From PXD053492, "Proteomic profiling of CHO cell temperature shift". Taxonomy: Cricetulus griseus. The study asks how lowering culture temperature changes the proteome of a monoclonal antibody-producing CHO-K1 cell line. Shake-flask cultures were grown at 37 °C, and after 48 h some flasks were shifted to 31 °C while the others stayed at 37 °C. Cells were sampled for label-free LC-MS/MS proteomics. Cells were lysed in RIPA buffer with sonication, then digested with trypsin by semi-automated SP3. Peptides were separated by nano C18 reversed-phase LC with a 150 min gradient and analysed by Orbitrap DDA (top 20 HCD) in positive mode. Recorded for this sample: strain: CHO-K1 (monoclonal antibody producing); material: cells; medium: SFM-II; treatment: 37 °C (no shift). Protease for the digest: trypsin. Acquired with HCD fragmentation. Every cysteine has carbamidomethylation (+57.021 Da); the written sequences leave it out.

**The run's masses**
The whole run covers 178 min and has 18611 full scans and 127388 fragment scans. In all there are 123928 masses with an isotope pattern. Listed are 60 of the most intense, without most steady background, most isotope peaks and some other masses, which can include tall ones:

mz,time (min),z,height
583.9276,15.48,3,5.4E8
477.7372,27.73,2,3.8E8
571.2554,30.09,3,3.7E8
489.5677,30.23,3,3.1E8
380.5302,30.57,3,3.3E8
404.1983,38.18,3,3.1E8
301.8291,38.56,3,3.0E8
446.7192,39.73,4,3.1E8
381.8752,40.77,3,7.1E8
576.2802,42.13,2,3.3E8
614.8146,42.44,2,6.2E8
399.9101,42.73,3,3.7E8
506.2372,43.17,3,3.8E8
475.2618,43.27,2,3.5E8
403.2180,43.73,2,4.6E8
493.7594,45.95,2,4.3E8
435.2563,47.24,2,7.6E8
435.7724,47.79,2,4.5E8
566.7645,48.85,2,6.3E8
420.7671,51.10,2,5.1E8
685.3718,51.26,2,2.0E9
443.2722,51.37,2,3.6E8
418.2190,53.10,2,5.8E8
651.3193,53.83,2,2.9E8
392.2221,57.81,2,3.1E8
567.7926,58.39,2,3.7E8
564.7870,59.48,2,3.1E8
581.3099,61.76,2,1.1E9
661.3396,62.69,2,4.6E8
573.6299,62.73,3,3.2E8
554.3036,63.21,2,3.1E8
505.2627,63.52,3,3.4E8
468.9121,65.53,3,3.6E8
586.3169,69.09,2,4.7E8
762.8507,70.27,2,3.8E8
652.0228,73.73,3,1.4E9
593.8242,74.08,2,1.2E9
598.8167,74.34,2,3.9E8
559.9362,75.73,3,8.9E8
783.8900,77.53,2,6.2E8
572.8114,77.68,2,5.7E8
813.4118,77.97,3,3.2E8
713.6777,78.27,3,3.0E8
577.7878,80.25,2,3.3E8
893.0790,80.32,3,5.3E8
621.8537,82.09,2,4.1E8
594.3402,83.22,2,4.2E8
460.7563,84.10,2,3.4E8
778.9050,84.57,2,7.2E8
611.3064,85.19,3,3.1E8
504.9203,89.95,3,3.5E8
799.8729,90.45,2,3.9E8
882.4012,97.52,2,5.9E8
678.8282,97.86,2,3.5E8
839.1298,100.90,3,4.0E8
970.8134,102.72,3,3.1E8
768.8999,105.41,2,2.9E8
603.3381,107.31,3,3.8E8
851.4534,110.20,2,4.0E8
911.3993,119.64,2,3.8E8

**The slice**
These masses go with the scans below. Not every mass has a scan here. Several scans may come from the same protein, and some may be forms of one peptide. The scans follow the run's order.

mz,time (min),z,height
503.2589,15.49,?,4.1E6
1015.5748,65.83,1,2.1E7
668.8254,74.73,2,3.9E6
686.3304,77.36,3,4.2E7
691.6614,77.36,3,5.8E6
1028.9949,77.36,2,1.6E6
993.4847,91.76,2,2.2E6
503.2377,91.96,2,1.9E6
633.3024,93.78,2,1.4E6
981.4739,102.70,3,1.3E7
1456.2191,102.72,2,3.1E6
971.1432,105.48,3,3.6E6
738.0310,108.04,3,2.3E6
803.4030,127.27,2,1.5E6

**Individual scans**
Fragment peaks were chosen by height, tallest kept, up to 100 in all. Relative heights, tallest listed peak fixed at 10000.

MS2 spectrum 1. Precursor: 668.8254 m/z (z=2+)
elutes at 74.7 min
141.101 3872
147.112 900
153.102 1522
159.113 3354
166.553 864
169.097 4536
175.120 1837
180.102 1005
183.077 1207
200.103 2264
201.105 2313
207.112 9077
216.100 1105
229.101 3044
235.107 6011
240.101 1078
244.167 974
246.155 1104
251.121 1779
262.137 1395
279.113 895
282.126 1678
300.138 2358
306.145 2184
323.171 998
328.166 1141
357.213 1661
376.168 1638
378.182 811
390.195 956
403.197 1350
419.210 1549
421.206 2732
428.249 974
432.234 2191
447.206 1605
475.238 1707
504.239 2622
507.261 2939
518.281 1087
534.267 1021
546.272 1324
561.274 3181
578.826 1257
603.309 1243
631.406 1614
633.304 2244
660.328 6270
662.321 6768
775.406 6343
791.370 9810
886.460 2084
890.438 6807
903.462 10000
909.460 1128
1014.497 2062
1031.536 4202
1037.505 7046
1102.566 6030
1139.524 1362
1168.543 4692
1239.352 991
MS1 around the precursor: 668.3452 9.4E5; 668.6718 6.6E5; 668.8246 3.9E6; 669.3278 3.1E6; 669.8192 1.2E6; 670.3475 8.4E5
Call: APMFVMGVNQDK 0.99
Source protein: Glyceraldehyde-3-phosphate dehydrogenase (GAPDH, P17244)
Peak assignments: [(141.101, "a2"), (147.112, "y1"), (169.097, "b2"), (262.137, "y2"), (282.126, "b3-H2O"), (300.138, "b3"), (376.168, "internal PMF"), (378.182, "internal MFV"), (390.195, "y3"), (419.210, "a4"), (447.206, "b4"), (475.238, "internal PMFV"), (504.239, "y4"), (518.281, "a5"), (546.272, "b5"), (603.309, "y5"), (633.304, "y11(2+)"), (660.328, "y6"), (791.370, "y7"), (890.438, "y8"), (1037.505, "y9"), (1168.543, "y10")]

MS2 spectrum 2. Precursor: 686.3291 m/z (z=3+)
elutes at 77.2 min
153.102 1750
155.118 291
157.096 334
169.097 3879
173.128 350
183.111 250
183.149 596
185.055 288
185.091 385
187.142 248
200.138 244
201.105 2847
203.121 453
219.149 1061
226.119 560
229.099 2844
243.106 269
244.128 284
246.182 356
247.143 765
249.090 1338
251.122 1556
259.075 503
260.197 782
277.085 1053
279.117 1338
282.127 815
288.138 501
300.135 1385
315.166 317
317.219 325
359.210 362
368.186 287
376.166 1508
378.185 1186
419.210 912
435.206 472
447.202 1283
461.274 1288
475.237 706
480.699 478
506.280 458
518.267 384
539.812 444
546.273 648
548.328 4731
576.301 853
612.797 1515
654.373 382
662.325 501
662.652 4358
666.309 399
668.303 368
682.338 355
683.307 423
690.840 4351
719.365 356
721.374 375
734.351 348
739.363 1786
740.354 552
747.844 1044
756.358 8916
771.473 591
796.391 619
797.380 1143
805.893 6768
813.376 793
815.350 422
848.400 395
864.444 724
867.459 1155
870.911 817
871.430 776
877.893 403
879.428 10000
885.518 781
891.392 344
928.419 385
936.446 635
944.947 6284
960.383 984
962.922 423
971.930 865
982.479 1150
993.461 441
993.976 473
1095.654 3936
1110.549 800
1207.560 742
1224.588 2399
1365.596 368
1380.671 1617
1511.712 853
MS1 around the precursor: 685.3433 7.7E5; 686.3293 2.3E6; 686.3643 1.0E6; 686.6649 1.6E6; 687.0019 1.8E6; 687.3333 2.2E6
Against scan 1, this peptide measures about 720.33 Da heavier. The peaks in common include scan 1's b2, b3, b4 and b5. Shifted by that mass: scan 1's y1 to 867.459 (y7 here), y2 to 982.479 (y8 here), y4 to 1224.588 (y10 here), y6 to 1380.671 (y12 here), y7 to 1511.712 (y13 here).
Call: APMFVMGVNQDKYDNSLK 0.99
Source protein: Glyceraldehyde-3-phosphate dehydrogenase (GAPDH, P17244)
Peak assignments: [(157.096, "internal GV"), (169.097, "b2"), (201.105, "internal PM-CO"), (219.149, "internal FV-CO"), (229.099, "internal PM"), (243.106, "internal NQ"), (244.128, "internal DK"), (247.143, "internal FV"), (251.122, "internal MF-CO"), (260.197, "y2"), (279.117, "internal MF"), (282.127, "b3-H2O"), (288.138, "internal VMG"), (300.135, "b3"), (315.166, "internal NSL"), (376.166, "internal PMF"), (378.185, "internal MFV"), (419.210, "a4"), (435.206, "internal FVMG"), (447.202, "b4"), (461.274, "y4"), (475.237, "internal PMFV"), (546.273, "b5"), (576.301, "y5"), (612.797, "y10(2+)"), (662.325, "y11(2+)"), (662.652, "y17(3+)"), (682.338, "y12-NH3(2+)"), (690.840, "y12(2+)"), (739.363, "y6"), (747.844, "y13-NH3(2+)"), (756.358, "y13(2+)"), (797.380, "y14-NH3(2+)"), (805.893, "y14(2+)"), (867.459, "y7"), (870.911, "y15-NH3(2+)"), (879.428, "y15(2+)"), (936.446, "y16-NH3(2+)"), (944.947, "y16(2+)"), (982.479, "y8"), (993.461, "y17(2+)"), (1110.549, "y9"), (1207.560, "y10-NH3"), (1224.588, "y10"), (1380.671, "y12"), (1511.712, "y13")]

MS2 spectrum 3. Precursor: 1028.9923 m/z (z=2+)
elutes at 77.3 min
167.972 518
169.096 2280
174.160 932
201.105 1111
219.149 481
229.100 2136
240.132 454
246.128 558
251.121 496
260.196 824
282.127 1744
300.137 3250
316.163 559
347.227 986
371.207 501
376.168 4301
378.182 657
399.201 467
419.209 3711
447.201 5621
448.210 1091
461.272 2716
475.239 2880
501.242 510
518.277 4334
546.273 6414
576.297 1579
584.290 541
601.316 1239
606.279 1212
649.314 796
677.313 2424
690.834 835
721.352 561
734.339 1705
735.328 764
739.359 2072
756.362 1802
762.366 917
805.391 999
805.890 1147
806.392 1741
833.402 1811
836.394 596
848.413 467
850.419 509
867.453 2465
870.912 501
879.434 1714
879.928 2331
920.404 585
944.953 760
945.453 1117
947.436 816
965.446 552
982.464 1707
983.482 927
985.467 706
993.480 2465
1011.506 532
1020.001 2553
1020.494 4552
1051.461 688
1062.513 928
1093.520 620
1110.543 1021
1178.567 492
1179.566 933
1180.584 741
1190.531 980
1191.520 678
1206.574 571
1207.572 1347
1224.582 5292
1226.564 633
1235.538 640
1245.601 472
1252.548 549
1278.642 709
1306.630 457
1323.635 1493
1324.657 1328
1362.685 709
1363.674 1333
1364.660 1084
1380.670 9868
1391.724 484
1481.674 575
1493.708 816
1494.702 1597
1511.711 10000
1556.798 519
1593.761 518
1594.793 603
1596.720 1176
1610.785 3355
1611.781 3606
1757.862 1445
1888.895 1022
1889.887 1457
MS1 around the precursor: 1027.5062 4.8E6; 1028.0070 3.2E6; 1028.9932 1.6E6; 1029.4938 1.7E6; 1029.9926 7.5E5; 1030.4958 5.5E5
Same neutral mass as scan 2, in a different charge state and at about the same time. Shared peaks include scan 2's y12, y12(2+), y13, y13(2+), y14(2+), y15(2+), y16(2+) and y17(2+).
Call: APMFVMGVNQDKYDNSLK 0.99
Source protein: Glyceraldehyde-3-phosphate dehydrogenase (GAPDH, P17244)
Peak assignments: [(169.096, "b2"), (201.105, "internal PM-CO"), (229.100, "internal PM"), (260.196, "y2"), (282.127, "b3-H2O"), (300.137, "b3"), (347.227, "y3"), (376.168, "internal PMF"), (378.182, "internal MFV"), (419.209, "a4"), (447.201, "b4"), (461.272, "y4"), (475.239, "internal PMFV"), (518.277, "a5"), (546.273, "b5"), (576.297, "y5"), (606.279, "internal PMFVM"), (649.314, "a6"), (677.313, "b6"), (690.834, "y12(2+)"), (721.352, "y6-H2O"), (734.339, "b7"), (739.359, "y6"), (756.362, "y13(2+)"), (805.890, "y14(2+)"), (806.392, "y14(2+) 13C"), (833.402, "b8"), (850.419, "y7-NH3"), (867.453, "y7"), (870.912, "y15-NH3(2+)"), (879.434, "y15(2+)"), (879.928, "y15(2+) 13C"), (944.953, "y16(2+)"), (945.453, "y16(2+) 13C"), (947.436, "b9"), (965.446, "y8-NH3"), (993.480, "y17(2+)"), (1020.001, "p-H2O(2+)"), (1020.494, "p-NH3(2+)"), (1093.520, "y9-NH3"), (1110.543, "y9"), (1190.531, "b11"), (1206.574, "y10-H2O"), (1207.572, "y10-NH3"), (1224.582, "y10"), (1306.630, "y11-NH3"), (1323.635, "y11"), (1362.685, "y12-H2O"), (1380.670, "y12"), (1481.674, "b13"), (1493.708, "y13-H2O"), (1494.702, "y13-NH3"), (1511.711, "y13"), (1593.761, "y14-NH3"), (1596.720, "b14"), (1610.785, "y14"), (1611.781, "y14 13C"), (1757.862, "y15"), (1888.895, "y16"), (1889.887, "y16 13C")]

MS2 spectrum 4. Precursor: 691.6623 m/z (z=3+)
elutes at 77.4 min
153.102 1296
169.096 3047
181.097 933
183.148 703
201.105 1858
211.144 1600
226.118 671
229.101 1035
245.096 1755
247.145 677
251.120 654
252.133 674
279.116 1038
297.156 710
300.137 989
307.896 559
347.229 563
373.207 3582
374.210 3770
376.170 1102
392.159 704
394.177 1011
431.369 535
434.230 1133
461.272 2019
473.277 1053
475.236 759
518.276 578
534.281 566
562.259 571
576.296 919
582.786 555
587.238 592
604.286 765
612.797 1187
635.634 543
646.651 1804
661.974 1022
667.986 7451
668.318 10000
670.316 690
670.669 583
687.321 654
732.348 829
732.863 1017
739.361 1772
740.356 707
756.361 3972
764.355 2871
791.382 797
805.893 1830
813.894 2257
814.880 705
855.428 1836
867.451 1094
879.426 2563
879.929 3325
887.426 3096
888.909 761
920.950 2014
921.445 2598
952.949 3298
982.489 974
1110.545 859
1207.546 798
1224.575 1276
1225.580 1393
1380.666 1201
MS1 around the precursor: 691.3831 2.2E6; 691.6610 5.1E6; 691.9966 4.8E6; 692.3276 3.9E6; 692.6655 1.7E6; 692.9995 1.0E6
Relative to scan 3, this peptide measures about 16.00 Da heavier. The peaks in common include scan 3's y3, y4, y5, y6, y7, y9, y10 and y12. Shifted by that mass, divided by the ion's charge: that scan's y13(2+) to 764.355, y14(2+) to 813.894, y15(2+) to 887.426, y16(2+) to 952.949.
Call: APMFVM[+15.9949]GVNQDKYDNSLK 0.85 or APM[+15.9949]FVMGVNQDKYDNSLK 0.15
The doubt is over which residue is modified.
Source protein: Glyceraldehyde-3-phosphate dehydrogenase (GAPDH, P17244)
Peak assignments (first sequence): [(169.096, "b2"), (300.137, "b3"), (347.229, "y3"), (376.170, "internal PMF"), (394.177, "internal FVM[+15.9949]"), (434.230, "y7(2+)"), (461.272, "y4"), (475.236, "internal PMFV"), (576.296, "y5"), (604.286, "y10-NH3(2+)"), (612.797, "y10(2+)"), (635.634, "y16(3+)"), (667.986, "y17(3+)"), (668.318, "y17(3+) 13C"), (739.361, "y6"), (740.356, "b13-H2O(2+)"), (764.355, "y13(2+)"), (813.894, "y14(2+)"), (855.428, "y15-CH4SO(2+)"), (867.451, "y7"), (887.426, "y15(2+)"), (920.950, "y16-CH4SO(2+)"), (921.445, "y16-CH4SO(2+) 13C"), (952.949, "y16(2+)"), (982.489, "y8"), (1110.545, "y9"), (1207.546, "y10-NH3"), (1224.575, "y10"), (1225.580, "y10 13C"), (1380.666, "y12")]

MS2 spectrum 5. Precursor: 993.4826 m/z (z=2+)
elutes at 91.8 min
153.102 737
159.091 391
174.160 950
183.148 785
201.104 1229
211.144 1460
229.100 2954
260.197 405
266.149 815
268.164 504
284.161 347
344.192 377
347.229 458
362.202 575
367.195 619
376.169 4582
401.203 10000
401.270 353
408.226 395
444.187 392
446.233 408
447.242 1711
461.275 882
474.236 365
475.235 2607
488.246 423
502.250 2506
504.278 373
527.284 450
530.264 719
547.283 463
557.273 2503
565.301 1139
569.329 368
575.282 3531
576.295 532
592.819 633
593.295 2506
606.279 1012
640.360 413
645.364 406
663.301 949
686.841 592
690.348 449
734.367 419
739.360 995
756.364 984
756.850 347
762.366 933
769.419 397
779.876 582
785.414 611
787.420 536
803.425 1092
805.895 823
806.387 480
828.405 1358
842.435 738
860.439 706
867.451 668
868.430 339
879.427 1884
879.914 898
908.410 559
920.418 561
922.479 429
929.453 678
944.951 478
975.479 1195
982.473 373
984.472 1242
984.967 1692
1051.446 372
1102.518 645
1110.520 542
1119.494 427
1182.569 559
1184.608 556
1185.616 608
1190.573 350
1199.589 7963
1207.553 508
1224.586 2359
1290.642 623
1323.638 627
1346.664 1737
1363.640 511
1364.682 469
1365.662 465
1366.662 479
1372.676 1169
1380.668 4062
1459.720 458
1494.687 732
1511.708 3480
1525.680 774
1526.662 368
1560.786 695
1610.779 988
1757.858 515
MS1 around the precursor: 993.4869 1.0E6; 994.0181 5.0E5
Relative to scan 2, this peptide measures about 71.01 Da lighter. Shared peaks include scan 2's y8, y10, y12, y13, y13(2+), y14(2+), y15(2+) and y16(2+).
Call: PMFVMGVNQDKYDNSLK 0.90
Source protein: Glyceraldehyde-3-phosphate dehydrogenase (GAPDH, P17244)
Peak assignments: [(201.104, "a2"), (229.100, "b2"), (260.197, "y2"), (347.229, "y3"), (376.169, "b3"), (447.242, "a4"), (461.275, "y4"), (475.235, "b4"), (576.295, "y5"), (606.279, "b5"), (663.301, "b6"), (734.367, "a7"), (739.360, "y6"), (756.364, "y13(2+)"), (762.366, "b7"), (805.895, "y14(2+)"), (867.451, "y7"), (879.427, "y15(2+)"), (920.418, "b16(2+)"), (944.951, "y16(2+)"), (982.473, "y8"), (984.472, "p-H2O(2+)"), (984.967, "p-NH3(2+)"), (1119.494, "b10"), (1207.553, "y10-NH3"), (1224.586, "y10"), (1323.638, "y11"), (1363.640, "y12-NH3"), (1380.668, "y12"), (1494.687, "y13-NH3"), (1511.708, "y13"), (1525.680, "b13"), (1610.779, "y14"), (1757.858, "y15")]

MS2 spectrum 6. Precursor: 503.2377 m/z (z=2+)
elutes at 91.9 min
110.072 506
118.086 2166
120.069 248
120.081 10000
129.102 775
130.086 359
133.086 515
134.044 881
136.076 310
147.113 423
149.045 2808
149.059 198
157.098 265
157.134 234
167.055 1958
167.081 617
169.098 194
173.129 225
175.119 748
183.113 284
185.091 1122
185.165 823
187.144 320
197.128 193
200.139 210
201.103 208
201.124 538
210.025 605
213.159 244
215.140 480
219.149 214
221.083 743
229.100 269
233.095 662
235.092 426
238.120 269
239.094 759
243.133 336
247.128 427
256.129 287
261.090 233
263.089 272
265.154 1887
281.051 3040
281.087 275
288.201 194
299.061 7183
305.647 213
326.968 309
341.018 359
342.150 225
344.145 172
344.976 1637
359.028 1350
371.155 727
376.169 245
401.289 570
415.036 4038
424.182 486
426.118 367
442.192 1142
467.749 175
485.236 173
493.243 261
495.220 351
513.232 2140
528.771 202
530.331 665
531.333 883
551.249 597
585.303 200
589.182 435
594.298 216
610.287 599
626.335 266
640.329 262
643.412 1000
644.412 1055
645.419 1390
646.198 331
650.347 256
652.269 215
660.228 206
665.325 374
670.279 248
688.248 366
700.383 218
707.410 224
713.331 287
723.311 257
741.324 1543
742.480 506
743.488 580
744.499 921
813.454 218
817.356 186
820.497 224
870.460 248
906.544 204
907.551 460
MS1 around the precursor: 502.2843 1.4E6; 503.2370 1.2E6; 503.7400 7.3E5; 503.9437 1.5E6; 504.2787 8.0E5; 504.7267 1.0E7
Call: APSADAPMFV 0.99
Source protein: Glyceraldehyde-3-phosphate dehydrogenase (GAPDH, P17244)
Peak assignments: [(118.086, "y1"), (120.081, "imm(F)"), (169.098, "b2"), (238.120, "b3-H2O"), (256.129, "b3"), (265.154, "y2"), (371.155, "internal PSAD"), (376.169, "internal PMF"), (424.182, "b5-H2O"), (442.192, "b5"), (485.236, "a6"), (493.243, "y4"), (495.220, "b6-H2O"), (513.232, "b6"), (610.287, "b7"), (713.331, "a8"), (723.311, "b8-H2O"), (741.324, "b8")]

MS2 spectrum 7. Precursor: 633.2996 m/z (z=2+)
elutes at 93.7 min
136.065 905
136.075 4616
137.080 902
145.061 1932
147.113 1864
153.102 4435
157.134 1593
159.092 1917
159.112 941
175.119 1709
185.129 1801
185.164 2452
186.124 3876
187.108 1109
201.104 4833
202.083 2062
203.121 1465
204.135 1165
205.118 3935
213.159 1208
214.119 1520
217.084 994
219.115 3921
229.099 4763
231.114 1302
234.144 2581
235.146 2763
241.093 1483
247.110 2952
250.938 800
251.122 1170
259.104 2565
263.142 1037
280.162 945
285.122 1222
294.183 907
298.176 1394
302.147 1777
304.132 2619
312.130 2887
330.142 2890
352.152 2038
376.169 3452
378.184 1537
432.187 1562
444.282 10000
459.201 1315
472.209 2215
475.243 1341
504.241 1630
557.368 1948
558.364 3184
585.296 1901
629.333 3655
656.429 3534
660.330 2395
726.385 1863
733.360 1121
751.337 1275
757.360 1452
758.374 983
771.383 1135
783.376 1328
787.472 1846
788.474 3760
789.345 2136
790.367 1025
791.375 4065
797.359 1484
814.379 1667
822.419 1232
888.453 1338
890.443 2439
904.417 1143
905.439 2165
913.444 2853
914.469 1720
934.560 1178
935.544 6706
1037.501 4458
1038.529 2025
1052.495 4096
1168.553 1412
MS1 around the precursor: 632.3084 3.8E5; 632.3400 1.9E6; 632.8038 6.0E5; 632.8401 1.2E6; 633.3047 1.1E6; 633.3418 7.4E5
Against scan 1, the neutral mass is about 71.05 Da lighter. Recurring here: that scan's y1, y4, y6, y7, y8, y9 and y10.
Call: PMFVMGVNQDK 0.99
Source protein: Glyceraldehyde-3-phosphate dehydrogenase (GAPDH, P17244)
Peak assignments: [(147.113, "y1"), (201.104, "a2"), (229.099, "b2"), (376.169, "b3"), (475.243, "b4"), (504.241, "y4"), (585.296, "y5-H2O"), (660.330, "y6"), (791.375, "y7"), (890.443, "y8"), (1037.501, "y9"), (1168.553, "y10")]

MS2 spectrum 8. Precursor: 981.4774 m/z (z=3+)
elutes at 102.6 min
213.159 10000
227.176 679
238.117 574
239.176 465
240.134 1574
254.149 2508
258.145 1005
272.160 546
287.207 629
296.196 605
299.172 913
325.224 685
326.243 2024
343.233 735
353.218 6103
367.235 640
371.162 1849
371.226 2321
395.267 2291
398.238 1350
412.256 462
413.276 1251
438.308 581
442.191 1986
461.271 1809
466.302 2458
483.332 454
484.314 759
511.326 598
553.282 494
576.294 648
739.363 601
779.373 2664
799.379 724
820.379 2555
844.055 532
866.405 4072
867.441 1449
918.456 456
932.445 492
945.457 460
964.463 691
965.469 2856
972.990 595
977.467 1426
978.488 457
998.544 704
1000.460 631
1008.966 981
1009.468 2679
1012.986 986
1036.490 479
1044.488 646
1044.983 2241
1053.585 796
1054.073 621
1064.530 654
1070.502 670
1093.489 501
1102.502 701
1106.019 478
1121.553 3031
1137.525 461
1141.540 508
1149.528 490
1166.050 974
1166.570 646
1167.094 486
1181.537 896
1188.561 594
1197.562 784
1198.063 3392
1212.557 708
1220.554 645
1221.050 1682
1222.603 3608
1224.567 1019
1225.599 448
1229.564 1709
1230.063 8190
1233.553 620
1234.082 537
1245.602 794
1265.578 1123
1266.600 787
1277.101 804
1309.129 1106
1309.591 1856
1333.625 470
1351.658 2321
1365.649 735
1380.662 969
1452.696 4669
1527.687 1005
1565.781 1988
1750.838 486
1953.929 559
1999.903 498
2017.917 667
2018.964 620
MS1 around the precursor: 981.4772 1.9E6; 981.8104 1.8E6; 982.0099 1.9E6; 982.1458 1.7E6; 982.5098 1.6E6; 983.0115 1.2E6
Compared with scan 4, this peptide measures about 869.45 Da heavier. Shared peaks include scan 4's y4, y5, y6, y7, y10 and y12.
Call: VIISAPSADAPM[+15.9949]FVM[+15.9949]GVNQDKYDNSLK 0.70 or something else 0.30
Source protein: Glyceraldehyde-3-phosphate dehydrogenase (GAPDH, P17244), if the peptide is right
Peak assignments: [(213.159, "b2"), (254.149, "internal ISA-H2O"), (272.160, "internal ISA"), (326.243, "b3"), (395.267, "b4-H2O"), (413.276, "b4"), (442.191, "internal PSADA"), (461.271, "y4"), (466.302, "b5-H2O"), (484.314, "b5"), (576.294, "y5"), (739.363, "y6"), (867.441, "y7"), (964.463, "y8-H2O"), (965.469, "y8-NH3"), (977.467, "y17-CH4SO(2+)"), (1000.460, "y17-H2O(2+)"), (1009.468, "y17(2+)"), (1012.986, "y18-CH4SO(2+)"), (1036.490, "y18-NH3(2+)"), (1044.983, "y18(2+)"), (1070.502, "y19-CH4SO(2+)"), (1093.489, "y19-H2O(2+)"), (1102.502, "y19(2+)"), (1181.537, "y21(2+)"), (1198.063, "y22-CH4SO(2+)"), (1221.050, "y22-H2O(2+)"), (1224.567, "y10"), (1230.063, "y22(2+)"), (1265.578, "y23(2+)"), (1333.625, "b25-NH3(2+)"), (1365.649, "y25(2+)"), (1380.662, "y12"), (1527.687, "y13"), (1953.929, "y17-CH4SO"), (1999.903, "y17-H2O"), (2017.917, "y17")]

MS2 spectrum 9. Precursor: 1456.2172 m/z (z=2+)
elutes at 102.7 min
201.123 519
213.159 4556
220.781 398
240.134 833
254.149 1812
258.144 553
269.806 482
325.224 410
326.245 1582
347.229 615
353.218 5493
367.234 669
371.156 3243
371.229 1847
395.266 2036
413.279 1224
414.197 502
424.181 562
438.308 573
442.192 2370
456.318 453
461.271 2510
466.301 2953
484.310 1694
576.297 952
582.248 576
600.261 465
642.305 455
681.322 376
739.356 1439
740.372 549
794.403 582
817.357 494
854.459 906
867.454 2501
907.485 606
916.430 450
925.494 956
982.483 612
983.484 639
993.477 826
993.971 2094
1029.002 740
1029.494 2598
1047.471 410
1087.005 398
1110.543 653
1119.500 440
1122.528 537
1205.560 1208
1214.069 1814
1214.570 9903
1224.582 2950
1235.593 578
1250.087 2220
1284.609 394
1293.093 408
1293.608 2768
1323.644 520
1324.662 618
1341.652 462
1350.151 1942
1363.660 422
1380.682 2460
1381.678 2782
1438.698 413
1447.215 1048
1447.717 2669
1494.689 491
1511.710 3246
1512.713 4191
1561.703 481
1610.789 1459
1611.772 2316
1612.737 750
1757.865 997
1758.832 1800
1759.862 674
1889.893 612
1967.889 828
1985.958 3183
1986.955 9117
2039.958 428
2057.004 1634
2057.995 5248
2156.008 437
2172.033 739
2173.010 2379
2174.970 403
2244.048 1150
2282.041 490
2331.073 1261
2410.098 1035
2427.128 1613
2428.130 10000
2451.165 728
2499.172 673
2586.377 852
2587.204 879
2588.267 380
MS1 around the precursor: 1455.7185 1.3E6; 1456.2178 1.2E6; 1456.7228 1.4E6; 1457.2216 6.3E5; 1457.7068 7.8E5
Call: unassigned

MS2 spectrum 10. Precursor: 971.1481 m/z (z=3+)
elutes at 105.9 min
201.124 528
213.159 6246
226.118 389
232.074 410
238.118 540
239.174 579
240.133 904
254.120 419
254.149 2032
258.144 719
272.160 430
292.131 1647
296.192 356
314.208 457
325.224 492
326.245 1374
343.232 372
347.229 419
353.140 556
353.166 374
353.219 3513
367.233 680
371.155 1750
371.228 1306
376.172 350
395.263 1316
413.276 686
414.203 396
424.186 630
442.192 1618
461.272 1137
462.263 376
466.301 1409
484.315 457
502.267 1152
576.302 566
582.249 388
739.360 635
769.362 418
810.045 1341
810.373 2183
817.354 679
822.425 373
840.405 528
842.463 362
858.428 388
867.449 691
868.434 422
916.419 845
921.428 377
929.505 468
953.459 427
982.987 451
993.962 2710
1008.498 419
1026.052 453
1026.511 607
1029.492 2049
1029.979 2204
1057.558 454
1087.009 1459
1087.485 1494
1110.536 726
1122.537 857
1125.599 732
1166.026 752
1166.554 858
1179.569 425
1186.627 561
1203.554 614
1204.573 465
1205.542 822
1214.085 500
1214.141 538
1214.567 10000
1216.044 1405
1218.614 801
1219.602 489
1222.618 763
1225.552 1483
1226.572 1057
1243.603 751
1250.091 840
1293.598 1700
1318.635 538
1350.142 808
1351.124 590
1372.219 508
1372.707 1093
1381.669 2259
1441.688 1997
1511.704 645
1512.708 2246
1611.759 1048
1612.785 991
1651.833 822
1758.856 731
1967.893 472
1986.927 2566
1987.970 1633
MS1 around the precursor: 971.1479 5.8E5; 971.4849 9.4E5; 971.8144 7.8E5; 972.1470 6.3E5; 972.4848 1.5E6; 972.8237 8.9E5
Relative to scan 3, this peptide measures about 854.45 Da heavier. The peaks in common include that scan's y3, y4, y5, y6, y7 and y9.
Call: VIISAPSADAPMFVMGVN[+0.9840]QDKYDNSLK 0.95
Source protein: Glyceraldehyde-3-phosphate dehydrogenase (GAPDH, P17244)
Peak assignments: [(201.124, "internal IS"), (213.159, "b2"), (254.149, "internal ISA-H2O"), (272.160, "internal ISA"), (314.208, "internal IIS"), (326.245, "b3"), (347.229, "y3"), (371.155, "internal PSAD"), (376.172, "internal PMF"), (395.263, "b4-H2O"), (413.276, "b4"), (442.192, "internal PSADA"), (461.272, "y4"), (466.301, "b5-H2O"), (484.315, "b5"), (576.302, "y5"), (739.360, "y6"), (867.449, "y7"), (993.962, "y17(2+)"), (1029.492, "y18(2+)"), (1087.009, "y19(2+)"), (1110.536, "y9"), (1122.537, "y20(2+)"), (1166.026, "y21(2+)"), (1205.542, "y22-H2O(2+)"), (1214.567, "y22(2+)"), (1225.552, "y10"), (1250.091, "y23(2+)"), (1293.598, "y24(2+)"), (1350.142, "y25(2+)"), (1381.669, "y12"), (1512.708, "y13"), (1611.759, "y14"), (1758.856, "y15"), (1986.927, "y17")]

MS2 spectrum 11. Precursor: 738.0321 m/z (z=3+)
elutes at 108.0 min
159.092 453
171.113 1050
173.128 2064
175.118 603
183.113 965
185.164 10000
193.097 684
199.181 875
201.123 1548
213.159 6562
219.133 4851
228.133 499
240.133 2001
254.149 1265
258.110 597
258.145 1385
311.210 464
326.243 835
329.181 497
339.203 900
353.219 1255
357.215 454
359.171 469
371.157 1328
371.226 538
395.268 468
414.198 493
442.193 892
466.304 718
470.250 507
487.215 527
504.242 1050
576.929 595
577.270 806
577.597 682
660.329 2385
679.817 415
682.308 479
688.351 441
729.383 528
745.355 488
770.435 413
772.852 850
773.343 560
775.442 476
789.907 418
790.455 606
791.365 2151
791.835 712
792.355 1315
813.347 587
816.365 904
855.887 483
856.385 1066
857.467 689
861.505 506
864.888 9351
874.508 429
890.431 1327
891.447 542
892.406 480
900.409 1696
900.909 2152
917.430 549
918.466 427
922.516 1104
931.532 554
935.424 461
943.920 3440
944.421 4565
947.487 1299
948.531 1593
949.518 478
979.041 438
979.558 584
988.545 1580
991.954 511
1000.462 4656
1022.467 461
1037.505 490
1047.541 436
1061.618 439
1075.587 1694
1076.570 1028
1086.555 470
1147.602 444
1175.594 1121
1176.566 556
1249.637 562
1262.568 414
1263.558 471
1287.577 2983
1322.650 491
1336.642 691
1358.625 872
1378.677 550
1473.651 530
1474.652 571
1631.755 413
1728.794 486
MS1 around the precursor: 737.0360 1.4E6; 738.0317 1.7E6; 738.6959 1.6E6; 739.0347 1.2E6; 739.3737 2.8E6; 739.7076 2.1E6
Compared with scan 1, the neutral mass is about 875.44 Da heavier. The peaks in common include that scan's y4, y6, y7, y8 and y9. Moved by the same mass: scan 1's b3 to 1175.594 (b12 here), b4 to 1322.650 (b13 here).
Call: VIISAPSADAPMFVMGVNQDK, carrying a sodium ion in place of a proton (+21.982 Da) at an undetermined site 0.90
Source protein: Glyceraldehyde-3-phosphate dehydrogenase (GAPDH, P17244)
Peak assignments: [(173.128, "internal IS-CO"), (183.113, "internal IS-H2O"), (185.164, "a2"), (201.123, "internal IS"), (213.159, "b2"), (326.243, "b3"), (395.268, "b4-H2O"), (466.304, "b5-H2O"), (487.215, "y4-NH3"), (504.242, "y4"), (660.329, "y6"), (772.852, "y14(2+)"), (791.365, "y7"), (816.365, "y15(2+)"), (855.887, "y16-H2O(2+)"), (856.385, "y16-NH3(2+)"), (864.888, "y16(2+)"), (890.431, "y8"), (900.409, "y17(2+)"), (900.909, "y17(2+) 13C"), (935.424, "y18-NH3(2+)"), (943.920, "y18(2+)"), (944.421, "y18(2+) 13C"), (947.487, "b10"), (991.954, "y19-NH3(2+)"), (1000.462, "y19(2+)"), (1037.505, "y9"), (1175.594, "b12"), (1322.650, "b13"), (1336.642, "y12"), (1473.651, "y13"), (1474.652, "y13 13C"), (1728.794, "y16")]

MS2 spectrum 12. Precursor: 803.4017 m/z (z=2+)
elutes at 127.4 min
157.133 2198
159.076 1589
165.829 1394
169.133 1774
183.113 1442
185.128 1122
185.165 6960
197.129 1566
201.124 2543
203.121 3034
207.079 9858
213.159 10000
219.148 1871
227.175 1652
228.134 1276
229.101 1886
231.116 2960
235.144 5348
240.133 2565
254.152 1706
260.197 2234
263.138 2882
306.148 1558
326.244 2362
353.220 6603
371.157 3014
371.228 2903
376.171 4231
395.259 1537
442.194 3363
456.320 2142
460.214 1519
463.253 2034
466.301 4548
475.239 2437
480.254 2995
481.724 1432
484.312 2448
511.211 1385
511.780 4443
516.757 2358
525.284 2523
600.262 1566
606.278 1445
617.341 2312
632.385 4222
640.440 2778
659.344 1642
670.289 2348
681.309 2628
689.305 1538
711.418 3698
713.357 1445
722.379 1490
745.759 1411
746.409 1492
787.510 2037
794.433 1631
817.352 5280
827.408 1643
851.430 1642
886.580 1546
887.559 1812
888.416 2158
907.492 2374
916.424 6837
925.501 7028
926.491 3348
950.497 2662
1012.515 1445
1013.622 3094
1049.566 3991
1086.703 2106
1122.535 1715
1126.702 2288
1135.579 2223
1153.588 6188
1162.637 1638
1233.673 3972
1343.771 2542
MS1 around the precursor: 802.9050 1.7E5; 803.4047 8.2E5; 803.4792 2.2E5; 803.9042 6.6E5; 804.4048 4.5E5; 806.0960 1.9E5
Call: VIISAPSADAPMFVMG 0.45 or VILSAPSADAPMFVMG 0.45
The sequence fits with Ile and with Leu.
Source protein: Glyceraldehyde-3-phosphate dehydrogenase (GAPDH, P17244)
Peak assignments (first sequence): [(185.165, "a2"), (207.079, "y2"), (213.159, "b2"), (306.148, "y3"), (326.244, "b3"), (371.157, "internal PSAD"), (376.171, "internal PMF"), (442.194, "internal PSADA"), (456.320, "a5"), (466.301, "b5-H2O"), (475.239, "internal PMFV"), (484.312, "b5"), (606.278, "internal PMFVM"), (681.309, "y6"), (907.492, "b10-H2O"), (925.501, "b10"), (1135.579, "b12-H2O"), (1153.588, "b12")]

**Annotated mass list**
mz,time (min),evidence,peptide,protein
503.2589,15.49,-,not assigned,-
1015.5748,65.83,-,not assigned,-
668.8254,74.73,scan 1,APMFVMGVNQDK,GAPDH
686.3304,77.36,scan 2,APMFVMGVNQDKYDNSLK,GAPDH
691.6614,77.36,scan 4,APMFVM[+15.9949]GVNQDKYDNSLK (site uncertain),GAPDH
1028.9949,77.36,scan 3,APMFVMGVNQDKYDNSLK,GAPDH
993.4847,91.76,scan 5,PMFVMGVNQDKYDNSLK,GAPDH
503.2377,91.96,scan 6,APSADAPMFV,GAPDH
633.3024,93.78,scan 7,PMFVMGVNQDK,GAPDH
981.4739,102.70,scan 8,VIISAPSADAPM[+15.9949]FVM[+15.9949]GVNQDKYDNSLK (uncertain),"GAPDH, if the peptide is right"
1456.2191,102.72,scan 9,not assigned,-
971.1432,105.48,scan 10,VIISAPSADAPMFVMGVN[+0.9840]QDKYDNSLK,GAPDH
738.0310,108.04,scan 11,VIISAPSADAPMFVMGVNQDK + a sodium ion in place of a proton (+21.982 Da) (site open),GAPDH
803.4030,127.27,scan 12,VIISAPSADAPMFVMG (I or L uncertain),GAPDH

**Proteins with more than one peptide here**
- Scans 1, 2, 3, 4, 5, 6, 7, 10, 11 and 12: 8 peptides of Glyceraldehyde-3-phosphate dehydrogenase (GAPDH, P17244). These scans cover residues 117-143 of its 333 residues. Scan 8 may belong here too.